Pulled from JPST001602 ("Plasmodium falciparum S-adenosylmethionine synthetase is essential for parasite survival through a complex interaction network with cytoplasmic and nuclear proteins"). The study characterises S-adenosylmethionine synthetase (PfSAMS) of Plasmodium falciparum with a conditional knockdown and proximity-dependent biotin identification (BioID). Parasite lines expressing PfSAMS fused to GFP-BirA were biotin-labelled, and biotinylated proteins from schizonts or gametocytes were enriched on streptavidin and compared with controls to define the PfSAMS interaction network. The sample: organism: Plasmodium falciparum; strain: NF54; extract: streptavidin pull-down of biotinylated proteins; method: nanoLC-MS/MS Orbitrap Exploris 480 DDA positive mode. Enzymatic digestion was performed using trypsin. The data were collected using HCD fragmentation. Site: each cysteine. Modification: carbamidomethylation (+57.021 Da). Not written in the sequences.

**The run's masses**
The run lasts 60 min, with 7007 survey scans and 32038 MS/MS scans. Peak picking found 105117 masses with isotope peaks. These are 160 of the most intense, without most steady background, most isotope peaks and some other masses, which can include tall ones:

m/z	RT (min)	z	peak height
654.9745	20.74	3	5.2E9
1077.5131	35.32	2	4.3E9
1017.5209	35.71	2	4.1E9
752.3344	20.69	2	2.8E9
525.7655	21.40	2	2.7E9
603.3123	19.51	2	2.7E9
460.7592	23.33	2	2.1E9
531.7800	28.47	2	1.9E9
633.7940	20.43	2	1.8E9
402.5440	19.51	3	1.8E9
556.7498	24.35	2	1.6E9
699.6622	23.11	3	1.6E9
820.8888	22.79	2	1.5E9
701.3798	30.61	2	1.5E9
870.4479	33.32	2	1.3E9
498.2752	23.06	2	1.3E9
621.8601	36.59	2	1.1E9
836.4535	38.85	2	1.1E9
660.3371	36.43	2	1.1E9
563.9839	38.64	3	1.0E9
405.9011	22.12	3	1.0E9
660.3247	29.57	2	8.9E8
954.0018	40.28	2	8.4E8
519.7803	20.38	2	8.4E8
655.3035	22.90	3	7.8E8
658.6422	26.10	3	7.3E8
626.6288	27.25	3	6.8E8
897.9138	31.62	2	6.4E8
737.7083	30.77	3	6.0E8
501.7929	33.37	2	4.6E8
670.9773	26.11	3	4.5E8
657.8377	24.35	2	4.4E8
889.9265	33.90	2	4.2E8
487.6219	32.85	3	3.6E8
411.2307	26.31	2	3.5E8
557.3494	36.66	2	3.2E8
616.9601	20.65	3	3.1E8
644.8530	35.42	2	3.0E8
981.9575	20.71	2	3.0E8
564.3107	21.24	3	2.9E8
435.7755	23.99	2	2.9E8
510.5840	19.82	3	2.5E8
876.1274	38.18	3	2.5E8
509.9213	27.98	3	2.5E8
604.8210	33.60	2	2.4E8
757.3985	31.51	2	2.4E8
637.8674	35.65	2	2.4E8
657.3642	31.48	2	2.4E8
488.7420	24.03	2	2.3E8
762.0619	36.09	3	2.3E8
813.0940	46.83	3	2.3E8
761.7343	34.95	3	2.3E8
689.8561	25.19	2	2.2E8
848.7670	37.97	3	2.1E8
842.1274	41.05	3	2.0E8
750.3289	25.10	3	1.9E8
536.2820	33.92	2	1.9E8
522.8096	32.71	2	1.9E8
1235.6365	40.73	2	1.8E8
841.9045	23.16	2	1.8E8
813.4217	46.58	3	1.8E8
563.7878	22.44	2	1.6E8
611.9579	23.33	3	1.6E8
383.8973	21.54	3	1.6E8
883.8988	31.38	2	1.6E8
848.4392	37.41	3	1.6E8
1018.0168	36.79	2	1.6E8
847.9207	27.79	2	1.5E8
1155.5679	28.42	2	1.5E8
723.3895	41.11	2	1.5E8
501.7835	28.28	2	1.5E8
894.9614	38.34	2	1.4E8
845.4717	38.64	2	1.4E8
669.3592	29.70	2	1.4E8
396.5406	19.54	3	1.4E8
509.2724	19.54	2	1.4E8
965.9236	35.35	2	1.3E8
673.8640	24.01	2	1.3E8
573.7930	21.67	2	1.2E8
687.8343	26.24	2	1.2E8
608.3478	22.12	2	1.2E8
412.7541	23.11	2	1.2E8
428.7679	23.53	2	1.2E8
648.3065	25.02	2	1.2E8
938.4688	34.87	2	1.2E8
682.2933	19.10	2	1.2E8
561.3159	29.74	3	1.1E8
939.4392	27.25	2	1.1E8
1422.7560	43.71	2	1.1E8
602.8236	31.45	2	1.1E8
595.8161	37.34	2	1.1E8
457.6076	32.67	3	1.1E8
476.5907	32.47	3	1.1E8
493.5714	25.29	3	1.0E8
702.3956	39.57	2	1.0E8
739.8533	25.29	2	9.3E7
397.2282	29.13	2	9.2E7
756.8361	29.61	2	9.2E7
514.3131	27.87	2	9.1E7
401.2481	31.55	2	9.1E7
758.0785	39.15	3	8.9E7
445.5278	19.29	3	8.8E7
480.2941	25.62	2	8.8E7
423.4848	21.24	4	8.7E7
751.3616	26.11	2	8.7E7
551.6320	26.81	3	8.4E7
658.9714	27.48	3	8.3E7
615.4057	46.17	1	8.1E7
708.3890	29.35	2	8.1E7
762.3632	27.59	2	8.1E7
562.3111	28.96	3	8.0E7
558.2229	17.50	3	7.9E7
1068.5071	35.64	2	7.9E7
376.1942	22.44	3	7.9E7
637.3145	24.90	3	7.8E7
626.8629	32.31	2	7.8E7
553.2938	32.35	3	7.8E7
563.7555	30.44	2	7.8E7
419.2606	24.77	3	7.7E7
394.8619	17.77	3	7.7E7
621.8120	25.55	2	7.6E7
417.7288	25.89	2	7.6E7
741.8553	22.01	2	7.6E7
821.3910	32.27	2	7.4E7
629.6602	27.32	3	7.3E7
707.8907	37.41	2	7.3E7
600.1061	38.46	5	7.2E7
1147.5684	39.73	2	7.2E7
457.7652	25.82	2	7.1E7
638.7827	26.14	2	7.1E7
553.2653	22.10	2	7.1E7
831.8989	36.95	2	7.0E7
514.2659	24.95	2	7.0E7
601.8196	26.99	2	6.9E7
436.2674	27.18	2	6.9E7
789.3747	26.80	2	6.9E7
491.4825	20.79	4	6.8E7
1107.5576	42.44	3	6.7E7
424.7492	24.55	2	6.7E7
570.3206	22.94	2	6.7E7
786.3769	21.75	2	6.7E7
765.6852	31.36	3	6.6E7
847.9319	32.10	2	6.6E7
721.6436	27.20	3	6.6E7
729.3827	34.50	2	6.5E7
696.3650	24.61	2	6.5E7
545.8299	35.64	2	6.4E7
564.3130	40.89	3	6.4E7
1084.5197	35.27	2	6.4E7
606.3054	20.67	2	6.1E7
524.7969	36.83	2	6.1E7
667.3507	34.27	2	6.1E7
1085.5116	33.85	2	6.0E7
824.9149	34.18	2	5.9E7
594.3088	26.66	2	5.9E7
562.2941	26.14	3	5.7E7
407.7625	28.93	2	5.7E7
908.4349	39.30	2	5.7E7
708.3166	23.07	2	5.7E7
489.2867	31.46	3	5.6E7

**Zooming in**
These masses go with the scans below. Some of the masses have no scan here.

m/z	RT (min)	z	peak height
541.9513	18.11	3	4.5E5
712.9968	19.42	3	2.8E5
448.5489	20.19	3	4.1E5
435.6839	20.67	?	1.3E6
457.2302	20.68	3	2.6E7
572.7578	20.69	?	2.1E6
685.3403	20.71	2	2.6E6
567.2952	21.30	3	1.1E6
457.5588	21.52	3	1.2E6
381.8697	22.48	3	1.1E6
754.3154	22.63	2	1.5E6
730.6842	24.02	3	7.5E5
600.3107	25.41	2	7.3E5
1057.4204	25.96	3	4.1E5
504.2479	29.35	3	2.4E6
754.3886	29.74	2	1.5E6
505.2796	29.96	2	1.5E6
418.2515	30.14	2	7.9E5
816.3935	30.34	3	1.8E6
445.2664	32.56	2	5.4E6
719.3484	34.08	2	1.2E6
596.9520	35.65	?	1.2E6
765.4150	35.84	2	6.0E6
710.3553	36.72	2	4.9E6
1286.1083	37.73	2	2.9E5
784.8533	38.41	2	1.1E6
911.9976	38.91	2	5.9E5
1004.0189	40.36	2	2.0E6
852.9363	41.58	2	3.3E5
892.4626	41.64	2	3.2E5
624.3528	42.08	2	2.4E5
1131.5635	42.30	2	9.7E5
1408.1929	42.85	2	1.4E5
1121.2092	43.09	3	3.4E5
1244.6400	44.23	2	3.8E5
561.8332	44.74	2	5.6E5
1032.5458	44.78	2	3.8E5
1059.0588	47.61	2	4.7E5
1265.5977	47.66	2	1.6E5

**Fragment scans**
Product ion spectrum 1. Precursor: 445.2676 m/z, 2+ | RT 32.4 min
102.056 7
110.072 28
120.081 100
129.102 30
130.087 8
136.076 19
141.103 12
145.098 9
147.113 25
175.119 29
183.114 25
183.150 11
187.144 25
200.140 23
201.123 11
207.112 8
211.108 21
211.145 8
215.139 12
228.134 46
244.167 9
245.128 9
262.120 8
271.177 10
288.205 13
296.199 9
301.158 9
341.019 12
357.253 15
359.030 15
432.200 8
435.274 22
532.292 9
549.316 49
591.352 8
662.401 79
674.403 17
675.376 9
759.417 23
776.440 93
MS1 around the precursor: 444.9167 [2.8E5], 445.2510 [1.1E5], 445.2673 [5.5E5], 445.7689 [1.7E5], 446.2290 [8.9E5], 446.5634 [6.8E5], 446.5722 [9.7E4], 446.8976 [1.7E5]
Best match: ININFLR [firm]
Peak labels: {"y1": 175.119, "y2": 288.205, "y3": 435.274, "y4": 549.316, "y5": 662.401, "y6": 776.440, "b2": 228.134, "y2-NH3": 271.177, "y4-NH3": 532.292, "y6-NH3": 759.417, "b2-NH3": 211.108, "a2": 200.140, "internal NF": 262.120, "imm F": 120.081}

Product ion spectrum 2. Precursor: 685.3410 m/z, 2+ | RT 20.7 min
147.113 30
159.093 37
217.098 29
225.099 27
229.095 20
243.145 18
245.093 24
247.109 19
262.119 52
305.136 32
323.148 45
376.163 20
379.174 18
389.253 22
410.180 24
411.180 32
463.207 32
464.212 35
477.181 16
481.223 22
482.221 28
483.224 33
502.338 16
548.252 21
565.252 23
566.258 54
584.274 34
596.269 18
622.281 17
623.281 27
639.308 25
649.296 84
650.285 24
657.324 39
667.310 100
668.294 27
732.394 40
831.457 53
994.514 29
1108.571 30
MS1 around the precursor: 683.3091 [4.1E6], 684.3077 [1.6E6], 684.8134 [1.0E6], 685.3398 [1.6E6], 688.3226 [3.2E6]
Best match: FNNYVDDINKK [firm]
Peak labels: {"y1": 147.113, "y3": 389.253, "y4": 502.338, "y6": 732.394, "y7": 831.457, "y8": 994.514, "y9": 1108.571, "b2": 262.119, "b3": 376.163, "b2-NH3": 245.093}

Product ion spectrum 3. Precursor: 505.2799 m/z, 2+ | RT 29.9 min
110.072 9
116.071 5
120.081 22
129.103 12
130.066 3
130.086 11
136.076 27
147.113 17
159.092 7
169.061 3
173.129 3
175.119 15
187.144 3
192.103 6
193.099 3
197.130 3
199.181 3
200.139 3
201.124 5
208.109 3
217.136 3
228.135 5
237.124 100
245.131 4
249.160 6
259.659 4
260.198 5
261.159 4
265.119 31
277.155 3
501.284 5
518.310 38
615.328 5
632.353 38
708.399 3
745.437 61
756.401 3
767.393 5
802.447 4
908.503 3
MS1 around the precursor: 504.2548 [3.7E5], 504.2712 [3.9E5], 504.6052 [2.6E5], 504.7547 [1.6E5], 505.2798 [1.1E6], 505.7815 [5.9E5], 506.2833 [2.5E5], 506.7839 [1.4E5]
Best match: TYINPFVR [firm]
Peak labels: {"y1": 175.119, "y4": 518.310, "y4++": 259.659, "y5": 632.353, "y6": 745.437, "y7": 908.503, "b2": 265.119, "y4-NH3": 501.284, "y5-NH3": 615.328, "a2": 237.124, "internal IN-CO": 200.139, "internal PF-CO": 217.136, "internal IN": 228.135, "internal PF": 245.131, "internal YI-CO": 249.160, "internal YI": 277.155, "imm F": 120.081, "imm Y": 136.076}

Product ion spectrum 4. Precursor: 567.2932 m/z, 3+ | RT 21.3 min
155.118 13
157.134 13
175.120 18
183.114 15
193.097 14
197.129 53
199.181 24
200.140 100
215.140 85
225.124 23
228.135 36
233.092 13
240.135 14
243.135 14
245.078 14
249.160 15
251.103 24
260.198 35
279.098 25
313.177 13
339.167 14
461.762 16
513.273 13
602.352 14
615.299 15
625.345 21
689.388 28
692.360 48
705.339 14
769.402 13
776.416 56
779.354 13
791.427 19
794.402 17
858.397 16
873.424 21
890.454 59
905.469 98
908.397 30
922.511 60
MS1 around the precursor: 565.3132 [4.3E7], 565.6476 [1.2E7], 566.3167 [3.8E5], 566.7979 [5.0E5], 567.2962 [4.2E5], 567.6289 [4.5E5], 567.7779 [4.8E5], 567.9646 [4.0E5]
Best match: YDEEKLPSIHNNIK [good]
Peak labels: {"y2": 260.198, "y5": 625.345, "y5++": 313.177, "y8": 922.511, "y8++": 461.762, "b2": 279.098, "b7-NH3": 858.397, "a2": 251.103}

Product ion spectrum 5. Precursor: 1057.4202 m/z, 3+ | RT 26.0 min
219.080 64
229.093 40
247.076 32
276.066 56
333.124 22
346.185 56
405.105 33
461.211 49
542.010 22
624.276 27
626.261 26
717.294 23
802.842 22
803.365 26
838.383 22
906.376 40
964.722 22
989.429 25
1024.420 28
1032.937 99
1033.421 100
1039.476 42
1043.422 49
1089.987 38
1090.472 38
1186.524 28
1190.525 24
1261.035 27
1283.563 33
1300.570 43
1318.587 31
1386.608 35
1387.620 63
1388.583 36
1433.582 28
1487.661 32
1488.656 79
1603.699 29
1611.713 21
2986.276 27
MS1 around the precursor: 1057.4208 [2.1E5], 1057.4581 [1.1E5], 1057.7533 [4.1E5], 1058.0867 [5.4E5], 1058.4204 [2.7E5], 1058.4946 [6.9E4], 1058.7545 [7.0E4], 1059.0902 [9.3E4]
Best match: DMCDENNNISNMEGIDQFHNCNNEQK [good]
Peak labels: {"y7": 906.376, "y8": 1043.422, "y11": 1433.582, "y11++": 717.294, "y13": 1603.699, "y16++": 989.429, "y17++": 1032.937, "b2": 247.076, "y10-H2O": 1300.570, "y17-NH3++": 1024.420, "a2": 219.080, "internal SNM": 333.124}

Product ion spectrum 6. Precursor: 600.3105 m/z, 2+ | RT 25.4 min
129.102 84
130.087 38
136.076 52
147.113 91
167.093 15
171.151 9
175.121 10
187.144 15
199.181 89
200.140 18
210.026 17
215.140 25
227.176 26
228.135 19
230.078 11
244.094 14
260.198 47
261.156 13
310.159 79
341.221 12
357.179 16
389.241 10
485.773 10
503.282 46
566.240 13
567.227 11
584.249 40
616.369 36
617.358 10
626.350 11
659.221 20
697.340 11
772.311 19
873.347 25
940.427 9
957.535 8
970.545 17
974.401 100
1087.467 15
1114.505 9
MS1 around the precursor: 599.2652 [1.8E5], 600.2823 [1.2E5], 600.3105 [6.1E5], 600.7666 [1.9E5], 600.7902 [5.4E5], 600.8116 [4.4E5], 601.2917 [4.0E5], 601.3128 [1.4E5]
Best match: DNK(+226.08)INEIK [good]
Peak labels: {"y1": 147.113, "y2": 260.198, "y3": 389.241, "y4": 503.282, "y5": 616.369, "y6": 970.545, "y6++": 485.773, "b2": 230.078, "b3": 584.249, "b4": 697.340, "b6": 940.427, "y1-H2O": 129.102, "y1-NH3": 130.087, "b3-H2O": 566.240, "b3-NH3": 567.227, "internal INE": 357.179}

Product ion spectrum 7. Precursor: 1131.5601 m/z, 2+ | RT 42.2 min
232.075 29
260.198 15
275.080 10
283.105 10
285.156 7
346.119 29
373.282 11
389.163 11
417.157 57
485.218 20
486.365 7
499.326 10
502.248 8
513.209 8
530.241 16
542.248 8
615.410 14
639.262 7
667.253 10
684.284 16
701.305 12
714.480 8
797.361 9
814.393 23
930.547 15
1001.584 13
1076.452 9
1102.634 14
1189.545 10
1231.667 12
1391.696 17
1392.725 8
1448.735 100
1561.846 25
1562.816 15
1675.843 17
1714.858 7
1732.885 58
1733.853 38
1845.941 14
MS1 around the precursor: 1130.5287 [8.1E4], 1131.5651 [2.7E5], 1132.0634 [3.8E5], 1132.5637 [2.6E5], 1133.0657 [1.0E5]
Best match: ACNALGNIGCETASEVELLIK [firm]
Peak labels: {"y2": 260.198, "y3": 373.282, "y4": 486.365, "y5": 615.410, "y6": 714.480, "y8": 930.547, "y9": 1001.584, "y10": 1102.634, "y11": 1231.667, "y12": 1391.696, "y13": 1448.735, "y15": 1675.843, "y16": 1732.885, "y17": 1845.941, "b2": 232.075, "b3": 346.119, "b4": 417.157, "b5": 530.241, "b7": 701.305, "b8": 814.393, "y16-H2O": 1714.858, "b5-NH3": 513.209, "b7-NH3": 684.284, "b8-NH3": 797.361, "a4": 389.163, "a5": 502.248, "internal CN": 275.080, "internal LGN": 285.156}

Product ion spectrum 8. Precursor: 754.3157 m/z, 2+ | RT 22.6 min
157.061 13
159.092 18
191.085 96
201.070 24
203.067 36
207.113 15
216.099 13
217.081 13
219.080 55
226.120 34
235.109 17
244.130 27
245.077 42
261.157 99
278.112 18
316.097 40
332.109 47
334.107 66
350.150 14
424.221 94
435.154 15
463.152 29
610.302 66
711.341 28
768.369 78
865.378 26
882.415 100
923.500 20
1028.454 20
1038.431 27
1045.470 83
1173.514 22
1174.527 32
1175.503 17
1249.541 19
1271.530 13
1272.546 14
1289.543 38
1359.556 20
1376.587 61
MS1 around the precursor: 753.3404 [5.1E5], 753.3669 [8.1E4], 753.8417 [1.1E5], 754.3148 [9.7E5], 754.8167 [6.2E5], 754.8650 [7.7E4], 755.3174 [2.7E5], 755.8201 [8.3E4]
Best match: MSDEYNGTWYNK [firm]
Peak labels: {"y2": 261.157, "y3": 424.221, "y4": 610.302, "y5": 711.341, "y6": 768.369, "y7": 882.415, "y8": 1045.470, "y9": 1174.527, "y10": 1289.543, "y11": 1376.587, "b2": 219.080, "b3": 334.107, "b4": 463.152, "y2-NH3": 244.130, "y7-NH3": 865.378, "y8-NH3": 1028.454, "y10-H2O": 1271.530, "y11-NH3": 1359.556, "b2-H2O": 201.070, "b3-H2O": 316.097, "a2": 191.085, "a4": 435.154, "internal SD": 203.067, "internal DE-CO": 217.081, "internal DE": 245.077, "internal YN": 278.112, "internal SDE": 332.109, "internal WY": 350.150, "imm W": 159.092}

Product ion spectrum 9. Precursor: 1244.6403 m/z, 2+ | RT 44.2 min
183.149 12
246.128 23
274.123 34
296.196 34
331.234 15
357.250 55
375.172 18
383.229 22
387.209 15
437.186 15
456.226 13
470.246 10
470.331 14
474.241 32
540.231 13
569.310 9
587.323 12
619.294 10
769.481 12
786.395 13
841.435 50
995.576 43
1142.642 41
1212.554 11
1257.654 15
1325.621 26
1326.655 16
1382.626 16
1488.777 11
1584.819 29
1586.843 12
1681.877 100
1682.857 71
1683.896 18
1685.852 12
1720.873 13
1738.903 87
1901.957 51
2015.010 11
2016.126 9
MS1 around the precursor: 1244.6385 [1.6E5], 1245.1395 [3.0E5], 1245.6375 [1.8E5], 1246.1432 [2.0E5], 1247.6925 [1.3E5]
Best match: VTLCIYGPPTEDFPEGLELPIK [firm]
Peak labels: {"y3": 357.250, "y4": 470.331, "y7": 769.481, "y9": 995.576, "y10": 1142.642, "y11": 1257.654, "y14": 1584.819, "y15": 1681.877, "y15++": 841.435, "y16": 1738.903, "y17": 1901.957, "y18": 2015.010, "b4": 474.241, "b5": 587.323, "y16-H2O": 1720.873, "b3-H2O": 296.196, "b4-H2O": 456.226, "b5-H2O": 569.310, "internal LC-CO": 246.128, "internal LC": 274.123, "internal TLC": 375.172, "internal LCI": 387.209, "internal CIY": 437.186, "internal PPTED": 540.231}

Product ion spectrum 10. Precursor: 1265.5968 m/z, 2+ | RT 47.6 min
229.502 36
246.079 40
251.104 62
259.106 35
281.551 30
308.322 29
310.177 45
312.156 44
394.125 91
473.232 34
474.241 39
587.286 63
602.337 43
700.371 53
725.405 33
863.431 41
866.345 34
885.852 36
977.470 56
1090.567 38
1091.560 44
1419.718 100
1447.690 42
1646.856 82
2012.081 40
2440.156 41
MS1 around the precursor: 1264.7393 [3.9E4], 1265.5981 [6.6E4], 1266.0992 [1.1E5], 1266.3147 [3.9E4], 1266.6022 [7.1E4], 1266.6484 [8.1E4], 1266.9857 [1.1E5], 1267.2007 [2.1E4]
Best match: DYDYNNVNIDTILNYLNYYK [firm]
Peak labels: {"y2": 310.177, "y3": 473.232, "y4": 587.286, "y5": 700.371, "y6": 863.431, "y7": 977.470, "y8": 1090.567, "y11": 1419.718, "y13": 1646.856, "b3": 394.125, "b7-H2O": 866.345, "a2": 251.104}

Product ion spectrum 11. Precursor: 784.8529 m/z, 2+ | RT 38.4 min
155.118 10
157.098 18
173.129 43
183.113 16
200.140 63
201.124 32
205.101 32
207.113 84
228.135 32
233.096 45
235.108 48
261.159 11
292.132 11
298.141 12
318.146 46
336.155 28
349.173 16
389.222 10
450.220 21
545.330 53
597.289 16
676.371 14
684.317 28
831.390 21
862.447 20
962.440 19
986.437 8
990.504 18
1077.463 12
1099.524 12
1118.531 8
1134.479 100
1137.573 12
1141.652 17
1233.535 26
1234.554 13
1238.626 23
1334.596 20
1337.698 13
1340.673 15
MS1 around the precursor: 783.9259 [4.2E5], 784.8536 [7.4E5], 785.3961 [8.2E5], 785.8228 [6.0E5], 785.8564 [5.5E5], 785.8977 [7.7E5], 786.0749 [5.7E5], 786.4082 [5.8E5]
Best match: SFTVGDMFSFTSDK [firm]
Peak labels: {"y3": 349.173, "y4": 450.220, "y5": 597.289, "y6": 684.317, "y7": 831.390, "y8": 962.440, "y9": 1077.463, "y10": 1134.479, "y11": 1233.535, "y12": 1334.596, "b2": 235.108, "b3": 336.155, "b3-H2O": 318.146, "a2": 207.113, "internal VG": 157.098, "internal TV-CO": 173.129, "internal TV-H2O": 183.113, "internal TV": 201.124}
Likely also present: TMVTFQWMPSTIK (2+, m/z 785.40): b2 233.096, y5 545.330, y6 676.371, y7 862.447, y8 990.504, y9 1137.573, y10 1238.626, y11 1337.698

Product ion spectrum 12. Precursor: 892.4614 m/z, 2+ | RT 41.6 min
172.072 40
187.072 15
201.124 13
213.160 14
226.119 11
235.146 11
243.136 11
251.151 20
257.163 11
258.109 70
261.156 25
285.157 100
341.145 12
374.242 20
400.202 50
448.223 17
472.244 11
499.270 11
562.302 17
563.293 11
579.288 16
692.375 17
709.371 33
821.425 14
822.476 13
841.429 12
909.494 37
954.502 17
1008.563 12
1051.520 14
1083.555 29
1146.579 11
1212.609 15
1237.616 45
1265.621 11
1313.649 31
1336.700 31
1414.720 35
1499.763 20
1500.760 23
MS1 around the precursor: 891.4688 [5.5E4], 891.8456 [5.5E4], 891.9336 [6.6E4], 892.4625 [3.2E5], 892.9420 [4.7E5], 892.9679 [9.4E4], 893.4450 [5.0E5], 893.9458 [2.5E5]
Best match: NGLYVDNVSIFGMLNK [firm]
Peak labels: {"y2": 261.156, "y3": 374.242, "y5": 562.302, "y6": 709.371, "y8": 909.494, "y9": 1008.563, "y11": 1237.616, "y12": 1336.700, "y13": 1499.763, "b2": 172.072, "b3": 285.157, "b4": 448.223, "a3": 257.163, "internal SI": 201.124, "y13 M+1": 1500.760}

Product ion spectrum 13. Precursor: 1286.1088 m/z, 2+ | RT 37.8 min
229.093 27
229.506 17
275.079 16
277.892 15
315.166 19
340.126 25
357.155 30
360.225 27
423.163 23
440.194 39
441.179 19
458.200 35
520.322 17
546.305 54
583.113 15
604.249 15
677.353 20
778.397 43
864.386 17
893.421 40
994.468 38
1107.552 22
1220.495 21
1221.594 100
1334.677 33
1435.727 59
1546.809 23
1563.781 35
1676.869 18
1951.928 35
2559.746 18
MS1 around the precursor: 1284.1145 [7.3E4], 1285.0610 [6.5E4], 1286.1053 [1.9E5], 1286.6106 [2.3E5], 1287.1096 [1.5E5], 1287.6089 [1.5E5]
Best match: NNQTYNCLQTINLTDTMWNVK [firm]
Peak labels: {"y3": 360.225, "y4": 546.305, "y6": 778.397, "y7": 893.421, "y8": 994.468, "y9": 1107.552, "y10": 1221.594, "y11": 1334.677, "y12": 1435.727, "y13": 1563.781, "y14": 1676.869, "b2": 229.093, "b3": 357.155, "b4": 458.200, "b3-NH3": 340.126, "b4-H2O": 440.194, "b10-NH3": 1220.495, "internal NC": 275.079}

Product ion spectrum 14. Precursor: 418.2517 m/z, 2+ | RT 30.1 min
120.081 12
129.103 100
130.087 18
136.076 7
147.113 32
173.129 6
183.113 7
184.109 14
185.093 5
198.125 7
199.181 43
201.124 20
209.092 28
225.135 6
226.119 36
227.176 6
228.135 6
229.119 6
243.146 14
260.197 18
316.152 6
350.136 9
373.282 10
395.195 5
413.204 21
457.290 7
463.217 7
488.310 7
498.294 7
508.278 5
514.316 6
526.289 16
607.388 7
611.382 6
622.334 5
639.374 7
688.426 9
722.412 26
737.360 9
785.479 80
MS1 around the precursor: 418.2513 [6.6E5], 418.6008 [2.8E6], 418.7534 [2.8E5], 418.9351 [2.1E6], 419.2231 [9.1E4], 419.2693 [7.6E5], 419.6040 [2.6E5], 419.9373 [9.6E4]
Best match: ISDFLLK [fair]; IDISFLK [speculative]; LDSLFIK [speculative]
The fragments do not clearly separate these candidates.
Peak labels, assuming the first: {"y1": 147.113, "y2": 260.197, "y3": 373.282, "y6": 722.412, "b2": 201.124, "b3": 316.152, "b4": 463.217, "y1-H2O": 129.103, "y1-NH3": 130.087, "b2-H2O": 183.113, "a2": 173.129, "internal SDF": 350.136, "imm F": 120.081}

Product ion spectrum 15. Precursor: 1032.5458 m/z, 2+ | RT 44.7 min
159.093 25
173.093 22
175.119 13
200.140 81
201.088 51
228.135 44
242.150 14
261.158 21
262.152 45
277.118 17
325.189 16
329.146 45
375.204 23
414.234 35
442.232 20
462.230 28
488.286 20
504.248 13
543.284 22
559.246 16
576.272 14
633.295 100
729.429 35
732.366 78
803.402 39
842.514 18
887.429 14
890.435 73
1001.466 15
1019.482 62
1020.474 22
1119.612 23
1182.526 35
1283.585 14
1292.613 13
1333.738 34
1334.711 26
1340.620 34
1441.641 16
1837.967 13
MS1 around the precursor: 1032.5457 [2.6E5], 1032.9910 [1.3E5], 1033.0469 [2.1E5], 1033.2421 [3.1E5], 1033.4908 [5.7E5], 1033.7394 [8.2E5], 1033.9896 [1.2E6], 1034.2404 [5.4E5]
Best match: NIFENIDVNYILQNINK [firm]
Peak labels: {"y2": 261.158, "y4": 488.286, "y6": 729.429, "y7": 842.514, "y9": 1119.612, "b2": 228.135, "b3": 375.204, "b4": 504.248, "a2": 200.140, "internal DVN": 329.146, "internal NIDV": 442.232}

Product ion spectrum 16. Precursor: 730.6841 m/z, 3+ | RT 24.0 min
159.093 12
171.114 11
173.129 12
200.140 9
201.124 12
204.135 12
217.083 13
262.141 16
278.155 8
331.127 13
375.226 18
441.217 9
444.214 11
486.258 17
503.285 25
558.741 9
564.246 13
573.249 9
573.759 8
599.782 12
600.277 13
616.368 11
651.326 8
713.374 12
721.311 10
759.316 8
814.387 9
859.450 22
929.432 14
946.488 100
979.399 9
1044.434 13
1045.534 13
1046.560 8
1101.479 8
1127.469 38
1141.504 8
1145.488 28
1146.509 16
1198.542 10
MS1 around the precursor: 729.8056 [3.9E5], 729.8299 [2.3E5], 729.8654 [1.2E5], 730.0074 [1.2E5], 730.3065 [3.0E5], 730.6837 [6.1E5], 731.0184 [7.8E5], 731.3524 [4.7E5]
Best match: GIQQHSYDDTVSENIQLDK [firm]
Peak labels: {"y2": 262.141, "y3": 375.226, "y4": 503.285, "y5": 616.368, "y7": 859.450, "y8": 946.488, "b2": 171.114, "b6": 651.326, "b7": 814.387, "b9": 1044.434, "b10": 1145.488, "b10++": 573.249, "y4-NH3": 486.258, "b10-H2O": 1127.469, "b10-H2O++": 564.246, "internal TV-CO": 173.129, "internal TV": 201.124, "internal DT": 217.083, "internal SEN": 331.127, "internal SENI": 444.214}

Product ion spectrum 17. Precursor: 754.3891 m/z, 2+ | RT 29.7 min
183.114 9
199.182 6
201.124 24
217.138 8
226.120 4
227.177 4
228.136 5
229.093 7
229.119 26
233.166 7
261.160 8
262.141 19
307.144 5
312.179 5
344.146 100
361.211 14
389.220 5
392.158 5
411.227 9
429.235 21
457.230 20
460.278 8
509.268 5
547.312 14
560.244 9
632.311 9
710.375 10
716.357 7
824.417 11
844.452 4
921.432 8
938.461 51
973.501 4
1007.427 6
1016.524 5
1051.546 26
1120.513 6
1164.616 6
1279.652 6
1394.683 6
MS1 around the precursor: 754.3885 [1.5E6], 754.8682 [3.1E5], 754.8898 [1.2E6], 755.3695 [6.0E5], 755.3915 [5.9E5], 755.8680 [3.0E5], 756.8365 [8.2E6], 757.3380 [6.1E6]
Best match: LDDLINNYSVVDK [firm]
Peak labels: {"y2": 262.141, "y3": 361.211, "y4": 460.278, "y5": 547.312, "y6": 710.375, "y7": 824.417, "y8": 938.461, "y9": 1051.546, "y11": 1279.652, "y12": 1394.683, "b2": 229.119, "b3": 344.146, "b4": 457.230, "y8-NH3": 921.432, "a2": 201.124, "a4": 429.235, "internal LI-CO": 199.182, "internal LI": 227.177, "internal IN": 228.136, "internal NN": 229.093, "internal NNY": 392.158}

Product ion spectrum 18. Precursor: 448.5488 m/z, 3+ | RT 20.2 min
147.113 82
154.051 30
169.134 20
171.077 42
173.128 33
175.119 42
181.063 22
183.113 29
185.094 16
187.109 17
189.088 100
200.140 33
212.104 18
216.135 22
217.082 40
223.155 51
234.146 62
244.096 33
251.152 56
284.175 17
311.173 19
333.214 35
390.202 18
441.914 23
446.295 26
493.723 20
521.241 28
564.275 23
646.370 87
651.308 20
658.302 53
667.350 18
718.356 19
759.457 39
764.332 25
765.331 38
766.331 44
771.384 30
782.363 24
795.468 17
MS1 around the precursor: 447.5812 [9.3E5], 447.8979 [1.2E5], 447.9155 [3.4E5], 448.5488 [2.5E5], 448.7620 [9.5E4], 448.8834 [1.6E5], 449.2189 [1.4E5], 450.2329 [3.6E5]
Best match: SEENIIHMNEK [firm]
Peak labels: {"y1": 147.113, "y3": 390.202, "y4": 521.241, "y5": 658.302, "y6": 771.384, "y9++": 564.275, "b2": 217.082, "a2": 189.088}

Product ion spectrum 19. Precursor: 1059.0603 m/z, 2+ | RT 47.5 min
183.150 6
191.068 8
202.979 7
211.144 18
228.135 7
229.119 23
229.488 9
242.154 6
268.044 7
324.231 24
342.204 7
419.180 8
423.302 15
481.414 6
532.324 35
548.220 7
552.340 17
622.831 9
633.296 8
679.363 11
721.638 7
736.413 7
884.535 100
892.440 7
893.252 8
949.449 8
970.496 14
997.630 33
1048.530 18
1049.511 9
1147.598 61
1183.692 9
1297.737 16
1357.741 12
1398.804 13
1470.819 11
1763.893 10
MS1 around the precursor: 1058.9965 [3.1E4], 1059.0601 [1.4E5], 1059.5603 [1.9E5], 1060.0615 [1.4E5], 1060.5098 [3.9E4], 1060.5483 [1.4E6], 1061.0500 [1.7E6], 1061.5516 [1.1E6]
Best match: SKGEELFTGVVPILVELDGD [firm]
Peak labels: {"y2": 191.068, "y4": 419.180, "y5": 548.220, "y9": 970.496, "b8": 892.440, "b9": 949.449, "b10": 1048.530, "b11": 1147.598, "b12++": 622.831, "b13": 1357.741, "b13++": 679.363, "b14": 1470.819, "internal PIL": 324.231, "internal LVE": 342.204, "internal PILVE": 552.340}

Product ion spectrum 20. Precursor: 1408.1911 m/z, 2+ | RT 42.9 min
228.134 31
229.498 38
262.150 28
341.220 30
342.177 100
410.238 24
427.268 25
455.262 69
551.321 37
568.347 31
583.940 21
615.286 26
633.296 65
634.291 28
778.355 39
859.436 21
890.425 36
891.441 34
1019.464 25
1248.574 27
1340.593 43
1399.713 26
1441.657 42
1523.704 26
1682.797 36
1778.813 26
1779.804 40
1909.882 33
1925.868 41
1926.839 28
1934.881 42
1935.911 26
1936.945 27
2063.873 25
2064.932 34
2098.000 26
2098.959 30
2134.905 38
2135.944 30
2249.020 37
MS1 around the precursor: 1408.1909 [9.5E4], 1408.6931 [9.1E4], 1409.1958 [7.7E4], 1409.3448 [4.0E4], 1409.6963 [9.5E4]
Best match: LNNIIIAEGVQECIENNIYSSMYK [good]
Peak labels: {"y5": 615.286, "y6": 778.355, "y7": 891.441, "y10": 1248.574, "y16": 1934.881, "y17": 2063.873, "y18": 2134.905, "b2": 228.134, "b3": 342.177, "b4": 455.262, "b5": 568.347, "b5-NH3": 551.321, "a4": 427.268, "internal NII": 341.220}

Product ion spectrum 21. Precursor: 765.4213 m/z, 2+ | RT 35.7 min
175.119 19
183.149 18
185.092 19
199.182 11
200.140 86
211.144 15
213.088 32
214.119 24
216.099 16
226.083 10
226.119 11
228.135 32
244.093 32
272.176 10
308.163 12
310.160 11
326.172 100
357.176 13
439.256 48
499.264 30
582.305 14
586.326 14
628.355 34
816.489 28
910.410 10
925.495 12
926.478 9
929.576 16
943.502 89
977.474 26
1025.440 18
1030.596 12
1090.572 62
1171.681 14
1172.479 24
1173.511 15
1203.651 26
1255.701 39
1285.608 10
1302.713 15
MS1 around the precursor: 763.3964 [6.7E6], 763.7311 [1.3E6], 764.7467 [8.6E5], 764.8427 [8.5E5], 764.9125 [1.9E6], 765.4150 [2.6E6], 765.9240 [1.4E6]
Best match: NIMNQISIQLVEK [fair]; DPILFPSFIHSQK as its M+1 isotope [speculative]
The fragments do not clearly separate these candidates.
Peak labels, assuming the first: {"y7": 816.489, "y8": 929.576, "y10": 1171.681, "y10++": 586.326, "y11": 1302.713, "b2": 228.135, "a2": 200.140}

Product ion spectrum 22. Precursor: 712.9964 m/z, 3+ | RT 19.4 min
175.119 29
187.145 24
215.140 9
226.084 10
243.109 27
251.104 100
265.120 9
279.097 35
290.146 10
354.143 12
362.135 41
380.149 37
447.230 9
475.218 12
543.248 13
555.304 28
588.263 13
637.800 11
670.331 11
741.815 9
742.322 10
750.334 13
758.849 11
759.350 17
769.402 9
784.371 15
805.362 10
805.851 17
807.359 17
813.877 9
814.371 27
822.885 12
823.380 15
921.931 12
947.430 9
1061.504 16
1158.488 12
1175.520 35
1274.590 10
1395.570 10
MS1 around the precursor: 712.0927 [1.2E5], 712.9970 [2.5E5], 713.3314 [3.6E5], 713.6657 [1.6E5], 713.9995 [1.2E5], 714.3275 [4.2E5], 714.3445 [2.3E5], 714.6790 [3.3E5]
Best match: DYTLQNQVNNYNDHKDR [firm]
Peak labels: {"y1": 175.119, "y2": 290.146, "y4": 555.304, "y5": 670.331, "y6": 784.371, "y7": 947.430, "y9": 1175.520, "y9++": 588.263, "y10": 1274.590, "y10++": 637.800, "y12++": 758.849, "y13++": 822.885, "b2": 279.097, "b3": 380.149, "y9-NH3": 1158.488, "y12-NH3++": 750.334, "y13-H2O++": 813.877, "y13-NH3++": 814.371, "b3-H2O": 362.135, "b4-H2O": 475.218, "a2": 251.104, "internal TL-CO": 187.145, "internal TL": 215.140, "internal QN": 243.109, "internal YT": 265.120, "y12++ M+1": 759.350, "y13++ M+1": 823.380}

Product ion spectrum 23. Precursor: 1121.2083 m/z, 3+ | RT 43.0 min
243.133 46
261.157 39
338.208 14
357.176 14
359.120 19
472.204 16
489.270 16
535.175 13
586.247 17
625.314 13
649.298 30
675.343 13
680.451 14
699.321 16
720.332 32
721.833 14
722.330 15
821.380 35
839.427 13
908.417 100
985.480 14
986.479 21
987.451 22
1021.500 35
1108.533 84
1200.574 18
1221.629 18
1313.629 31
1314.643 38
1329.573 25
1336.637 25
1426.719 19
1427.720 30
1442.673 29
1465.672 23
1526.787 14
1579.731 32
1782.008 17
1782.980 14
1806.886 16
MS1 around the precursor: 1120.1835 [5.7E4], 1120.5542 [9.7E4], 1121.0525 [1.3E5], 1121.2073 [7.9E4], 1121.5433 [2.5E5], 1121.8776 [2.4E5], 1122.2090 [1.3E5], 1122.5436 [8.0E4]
Best match: ELIEGTNDDLDNLLNLNEDISISTACDINK [firm]
Peak labels: {"y2": 261.157, "y4": 489.270, "y5": 649.298, "y6": 720.332, "y7": 821.380, "y8": 908.417, "y9": 1021.500, "y10": 1108.533, "y11": 1221.629, "y12": 1336.637, "y13": 1465.672, "y14": 1579.731, "y16": 1806.886, "b2": 243.133, "b12": 1329.573, "b13": 1442.673, "b3-H2O": 338.208, "b6-H2O": 625.314, "internal LNE": 357.176, "internal NED": 359.120, "internal LNED": 472.204}

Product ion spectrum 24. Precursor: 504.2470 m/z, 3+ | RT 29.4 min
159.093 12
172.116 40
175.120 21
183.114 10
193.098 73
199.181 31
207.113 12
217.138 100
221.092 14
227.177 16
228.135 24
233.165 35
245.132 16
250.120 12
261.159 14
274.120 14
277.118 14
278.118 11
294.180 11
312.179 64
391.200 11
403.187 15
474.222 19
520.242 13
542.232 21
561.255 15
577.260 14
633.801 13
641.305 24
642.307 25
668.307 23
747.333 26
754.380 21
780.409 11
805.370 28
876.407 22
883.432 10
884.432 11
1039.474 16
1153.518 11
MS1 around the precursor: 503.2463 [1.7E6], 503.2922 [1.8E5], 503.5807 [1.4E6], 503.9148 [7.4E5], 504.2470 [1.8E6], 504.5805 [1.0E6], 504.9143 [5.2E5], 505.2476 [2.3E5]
Best match: MLLNYAHMENFK [firm]
Peak labels: {"y2": 294.180, "y5": 668.307, "y6": 805.370, "y6++": 403.187, "y7": 876.407, "y8": 1039.474, "y8++": 520.242, "y9": 1153.518, "y9++": 577.260, "y10++": 633.801, "b2": 245.132, "y3-NH3": 391.200, "a2": 217.138}

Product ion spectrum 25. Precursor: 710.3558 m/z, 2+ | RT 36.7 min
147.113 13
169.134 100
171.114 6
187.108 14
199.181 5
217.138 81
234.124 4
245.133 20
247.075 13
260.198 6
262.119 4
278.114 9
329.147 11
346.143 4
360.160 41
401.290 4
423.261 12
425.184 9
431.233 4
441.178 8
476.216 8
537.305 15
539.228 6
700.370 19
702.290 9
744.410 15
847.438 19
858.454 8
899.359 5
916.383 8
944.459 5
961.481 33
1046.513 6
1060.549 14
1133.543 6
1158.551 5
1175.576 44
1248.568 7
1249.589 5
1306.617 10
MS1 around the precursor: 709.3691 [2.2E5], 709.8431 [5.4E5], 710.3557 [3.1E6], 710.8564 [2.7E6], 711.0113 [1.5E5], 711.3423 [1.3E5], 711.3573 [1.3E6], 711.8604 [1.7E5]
Best match: LMDVNFYNYIK [firm]
Peak labels: {"y1": 147.113, "y2": 260.198, "y3": 423.261, "y4": 537.305, "y5": 700.370, "y6": 847.438, "y7": 961.481, "y8": 1060.549, "y9": 1175.576, "y10": 1306.617, "b2": 245.133, "b3": 360.160, "y7-NH3": 944.459, "y9-NH3": 1158.551, "a2": 217.138, "internal NF-CO": 234.124, "internal MD": 247.075, "internal NF": 262.119, "internal YN": 278.114, "internal DVN": 329.147, "internal MDV": 346.143, "internal NFY": 425.184, "internal YNY": 441.178, "internal DVNF": 476.216, "internal NFYN": 539.228}
Likely also present: AVDSGMNPMDLLR (2+, m/z 709.85): b2 171.114, y3 401.290, y6 744.410, y7 858.454, y9 1046.513, y10 1133.543, y11 1248.568

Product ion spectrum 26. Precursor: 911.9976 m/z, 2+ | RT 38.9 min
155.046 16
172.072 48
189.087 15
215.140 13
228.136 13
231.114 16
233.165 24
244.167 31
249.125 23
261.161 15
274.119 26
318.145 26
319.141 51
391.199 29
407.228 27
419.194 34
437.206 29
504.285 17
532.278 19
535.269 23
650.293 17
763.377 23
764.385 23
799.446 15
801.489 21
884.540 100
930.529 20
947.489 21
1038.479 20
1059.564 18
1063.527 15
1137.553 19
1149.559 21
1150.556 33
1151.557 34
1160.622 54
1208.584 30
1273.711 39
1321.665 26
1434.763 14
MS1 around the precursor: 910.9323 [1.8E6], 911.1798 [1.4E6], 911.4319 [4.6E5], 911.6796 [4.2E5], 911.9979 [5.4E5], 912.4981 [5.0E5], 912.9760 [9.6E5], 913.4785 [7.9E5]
Best match: TSFTIITEEPAILYPK [firm]
Peak labels: {"y2": 244.167, "y3": 407.228, "y7": 801.489, "y8": 930.529, "y9": 1059.564, "y10": 1160.622, "y11": 1273.711, "b2": 189.087, "b4": 437.206, "b3-H2O": 318.145, "b4-H2O": 419.194, "b5-H2O": 532.278}
Likely also present: NLYIIAVQGFGSCLNR (2+, m/z 912.98): b2 228.136, b3 391.199, b4 504.285, y9 1038.479, y10 1137.553, y11 1208.584, y12 1321.665, y13 1434.763

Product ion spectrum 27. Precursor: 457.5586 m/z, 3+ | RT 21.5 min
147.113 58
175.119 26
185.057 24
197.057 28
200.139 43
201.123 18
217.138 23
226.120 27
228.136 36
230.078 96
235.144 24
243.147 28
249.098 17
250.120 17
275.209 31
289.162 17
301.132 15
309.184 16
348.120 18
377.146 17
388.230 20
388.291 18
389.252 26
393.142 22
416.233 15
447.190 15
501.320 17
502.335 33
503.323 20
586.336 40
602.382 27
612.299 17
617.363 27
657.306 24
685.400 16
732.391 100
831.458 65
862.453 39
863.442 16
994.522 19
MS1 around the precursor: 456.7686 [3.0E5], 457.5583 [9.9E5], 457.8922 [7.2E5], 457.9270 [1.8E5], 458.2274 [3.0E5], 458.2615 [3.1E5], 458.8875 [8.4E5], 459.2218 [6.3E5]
Against scan 2, the neutral mass is about 0.99 Da heavier. Recurring here: scan 2's y1, y3, y4, y6, y7 and y8. Shifted by that mass: that scan's b3 to 377.146.
Best match: FN(+0.98)NYVDDINKK [fair]; FNN(+0.98)YVDDINKK [speculative]
Localization is not certain.
Peak labels, assuming the first: {"y1": 147.113, "y2": 275.209, "y3": 389.252, "y4": 502.335, "y5": 617.363, "y5++": 309.184, "y6": 732.391, "y7": 831.458, "y7++": 416.233, "y8": 994.522, "y10++": 612.299, "b3": 377.146, "internal N(+0.98)NY": 393.142}

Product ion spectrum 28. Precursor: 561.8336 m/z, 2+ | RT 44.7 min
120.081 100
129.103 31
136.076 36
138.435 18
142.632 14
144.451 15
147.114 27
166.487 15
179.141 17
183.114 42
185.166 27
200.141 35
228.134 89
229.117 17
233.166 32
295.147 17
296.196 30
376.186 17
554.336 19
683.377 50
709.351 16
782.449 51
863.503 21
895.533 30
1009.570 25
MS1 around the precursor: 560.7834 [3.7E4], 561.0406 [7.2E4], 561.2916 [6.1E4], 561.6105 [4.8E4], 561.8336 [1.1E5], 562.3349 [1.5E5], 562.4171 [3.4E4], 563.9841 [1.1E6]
Best match: LNIVEFFIK [firm]
Peak labels: {"y1": 147.114, "y4": 554.336, "y5": 683.377, "y6": 782.449, "y7": 895.533, "y8": 1009.570, "b2": 228.134, "y1-H2O": 129.103, "a2": 200.141, "internal VE": 229.117, "internal FF": 295.147, "internal VEF": 376.186, "imm F": 120.081}

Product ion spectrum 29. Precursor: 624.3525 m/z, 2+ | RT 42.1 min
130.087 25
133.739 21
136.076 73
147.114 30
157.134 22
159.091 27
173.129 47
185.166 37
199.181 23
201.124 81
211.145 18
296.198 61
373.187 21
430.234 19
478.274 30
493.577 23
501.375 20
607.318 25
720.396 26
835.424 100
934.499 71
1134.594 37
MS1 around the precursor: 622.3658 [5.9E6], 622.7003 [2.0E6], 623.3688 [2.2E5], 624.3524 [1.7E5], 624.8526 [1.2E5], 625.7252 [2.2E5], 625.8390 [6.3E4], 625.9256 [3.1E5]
Best match: LSLVDIESMIK [firm]
Peak labels: {"y1": 147.114, "y4": 478.274, "y5": 607.318, "y6": 720.396, "y7": 835.424, "y8": 934.499, "y10": 1134.594, "b2": 201.124, "y1-NH3": 130.087, "b3-H2O": 296.198, "a2": 173.129}

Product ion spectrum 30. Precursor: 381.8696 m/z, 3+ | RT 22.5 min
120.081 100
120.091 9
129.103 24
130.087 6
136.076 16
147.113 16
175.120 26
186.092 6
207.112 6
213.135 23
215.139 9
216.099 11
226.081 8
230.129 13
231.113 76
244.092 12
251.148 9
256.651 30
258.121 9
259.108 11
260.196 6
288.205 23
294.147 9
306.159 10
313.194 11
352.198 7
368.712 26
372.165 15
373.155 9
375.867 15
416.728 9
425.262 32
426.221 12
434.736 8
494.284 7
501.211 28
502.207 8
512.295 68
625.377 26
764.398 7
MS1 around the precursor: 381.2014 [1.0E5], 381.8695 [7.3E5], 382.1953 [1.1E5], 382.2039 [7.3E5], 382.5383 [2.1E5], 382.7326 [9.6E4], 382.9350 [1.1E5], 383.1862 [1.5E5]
Best match: QFNELSHLR [firm]
Peak labels: {"y1": 175.120, "y2": 288.205, "y3": 425.262, "y3++": 213.135, "y4": 512.295, "y4++": 256.651, "y5": 625.377, "y5++": 313.194, "y7++": 434.736, "y4-H2O": 494.284, "y6-H2O++": 368.712, "y7-NH3++": 426.221, "b2-H2O": 258.121, "b2-NH3": 259.108, "b3-H2O": 372.165, "b3-NH3": 373.155, "b4-H2O": 501.211, "prec-H2O+++": 375.867, "internal NE-CO": 216.099, "internal NE-H2O": 226.081, "internal NE": 244.092, "internal HL": 251.148, "imm F": 120.081}

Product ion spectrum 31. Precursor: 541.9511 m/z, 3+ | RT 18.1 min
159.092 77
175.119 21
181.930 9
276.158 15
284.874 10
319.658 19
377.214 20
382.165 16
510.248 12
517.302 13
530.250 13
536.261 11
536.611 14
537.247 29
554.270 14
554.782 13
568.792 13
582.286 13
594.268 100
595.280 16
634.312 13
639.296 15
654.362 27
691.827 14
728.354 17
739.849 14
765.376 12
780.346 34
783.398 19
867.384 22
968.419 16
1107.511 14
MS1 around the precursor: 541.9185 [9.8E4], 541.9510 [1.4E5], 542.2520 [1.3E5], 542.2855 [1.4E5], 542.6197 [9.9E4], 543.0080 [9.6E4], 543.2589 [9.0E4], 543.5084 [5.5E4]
Best match: KLDNQEIEHIQEK [firm]
Peak labels: {"y2": 276.158, "y4": 517.302, "y5": 654.362, "y6": 783.398, "y10++": 634.312, "y11++": 691.827, "b6": 728.354, "b9++": 554.270, "y6-H2O": 765.376, "y9-NH3++": 568.792, "y12-NH3++": 739.849, "b5-NH3": 582.286}
Likely also present: QYVHQTSWGCTTR (3+, m/z 541.92): y1 175.119, y3 377.214, y4 537.247, y5 594.268, y6 780.346, y8 968.419

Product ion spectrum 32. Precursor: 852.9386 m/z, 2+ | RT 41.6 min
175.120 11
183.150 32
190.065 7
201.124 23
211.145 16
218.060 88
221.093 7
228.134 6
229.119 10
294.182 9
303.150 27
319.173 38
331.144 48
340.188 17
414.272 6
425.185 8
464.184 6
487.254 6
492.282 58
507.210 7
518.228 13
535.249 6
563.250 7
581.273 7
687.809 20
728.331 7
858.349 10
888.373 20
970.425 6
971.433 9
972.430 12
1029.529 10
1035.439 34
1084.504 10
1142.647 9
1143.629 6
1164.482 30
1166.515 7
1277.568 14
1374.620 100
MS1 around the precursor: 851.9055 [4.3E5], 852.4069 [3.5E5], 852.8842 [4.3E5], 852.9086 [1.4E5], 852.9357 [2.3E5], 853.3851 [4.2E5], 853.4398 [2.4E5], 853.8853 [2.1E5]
Best match: YGENVINFYIPTFK [good]
Peak labels: {"y2": 294.182, "y4": 492.282, "y8": 1029.529, "b2": 221.093, "b4": 464.184, "b5": 563.250, "a5": 535.249}
Likely also present: CGIPLEFCFFDGSR (2+, m/z 852.88): y1 175.120, b2 218.060, y3 319.173, b3 331.144, y5 581.273, y7 888.373, y8 1035.439, y9 1164.482, y10 1277.568, y11 1374.620

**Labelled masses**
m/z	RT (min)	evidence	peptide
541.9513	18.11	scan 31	KLDNQEIEHIQEK
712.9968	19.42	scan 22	DYTLQNQVNNYNDHKDR
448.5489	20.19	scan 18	SEENIIHMNEK
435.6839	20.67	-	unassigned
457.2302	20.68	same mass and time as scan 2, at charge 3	FNNYVDDINKK
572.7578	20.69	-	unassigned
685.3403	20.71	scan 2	FNNYVDDINKK
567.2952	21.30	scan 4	YDEEKLPSIHNNIK
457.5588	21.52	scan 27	FN(+0.98)NYVDDINKK (site uncertain)
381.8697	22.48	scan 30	QFNELSHLR
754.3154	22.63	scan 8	MSDEYNGTWYNK
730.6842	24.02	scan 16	GIQQHSYDDTVSENIQLDK
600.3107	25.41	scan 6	DNK(+226.08)INEIK
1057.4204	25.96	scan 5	DMCDENNNISNMEGIDQFHNCNNEQK
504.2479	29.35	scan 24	MLLNYAHMENFK
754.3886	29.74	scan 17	LDDLINNYSVVDK
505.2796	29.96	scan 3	TYINPFVR
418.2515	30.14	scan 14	ISDFLLK (uncertain)
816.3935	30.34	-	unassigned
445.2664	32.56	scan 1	ININFLR
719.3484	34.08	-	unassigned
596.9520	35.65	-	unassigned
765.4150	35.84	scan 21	NIMNQISIQLVEK (uncertain)
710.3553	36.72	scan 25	LMDVNFYNYIK
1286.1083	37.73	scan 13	NNQTYNCLQTINLTDTMWNVK
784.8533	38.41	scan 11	SFTVGDMFSFTSDK
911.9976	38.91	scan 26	TSFTIITEEPAILYPK
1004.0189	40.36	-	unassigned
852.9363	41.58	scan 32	YGENVINFYIPTFK
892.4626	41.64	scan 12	NGLYVDNVSIFGMLNK
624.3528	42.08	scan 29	LSLVDIESMIK
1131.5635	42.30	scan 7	ACNALGNIGCETASEVELLIK
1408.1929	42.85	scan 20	LNNIIIAEGVQECIENNIYSSMYK
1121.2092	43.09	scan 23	ELIEGTNDDLDNLLNLNEDISISTACDINK
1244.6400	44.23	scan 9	VTLCIYGPPTEDFPEGLELPIK
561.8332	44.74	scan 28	LNIVEFFIK
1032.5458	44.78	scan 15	NIFENIDVNYILQNINK
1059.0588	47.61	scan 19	SKGEELFTGVVPILVELDGD
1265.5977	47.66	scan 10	DYDYNNVNIDTILNYLNYYK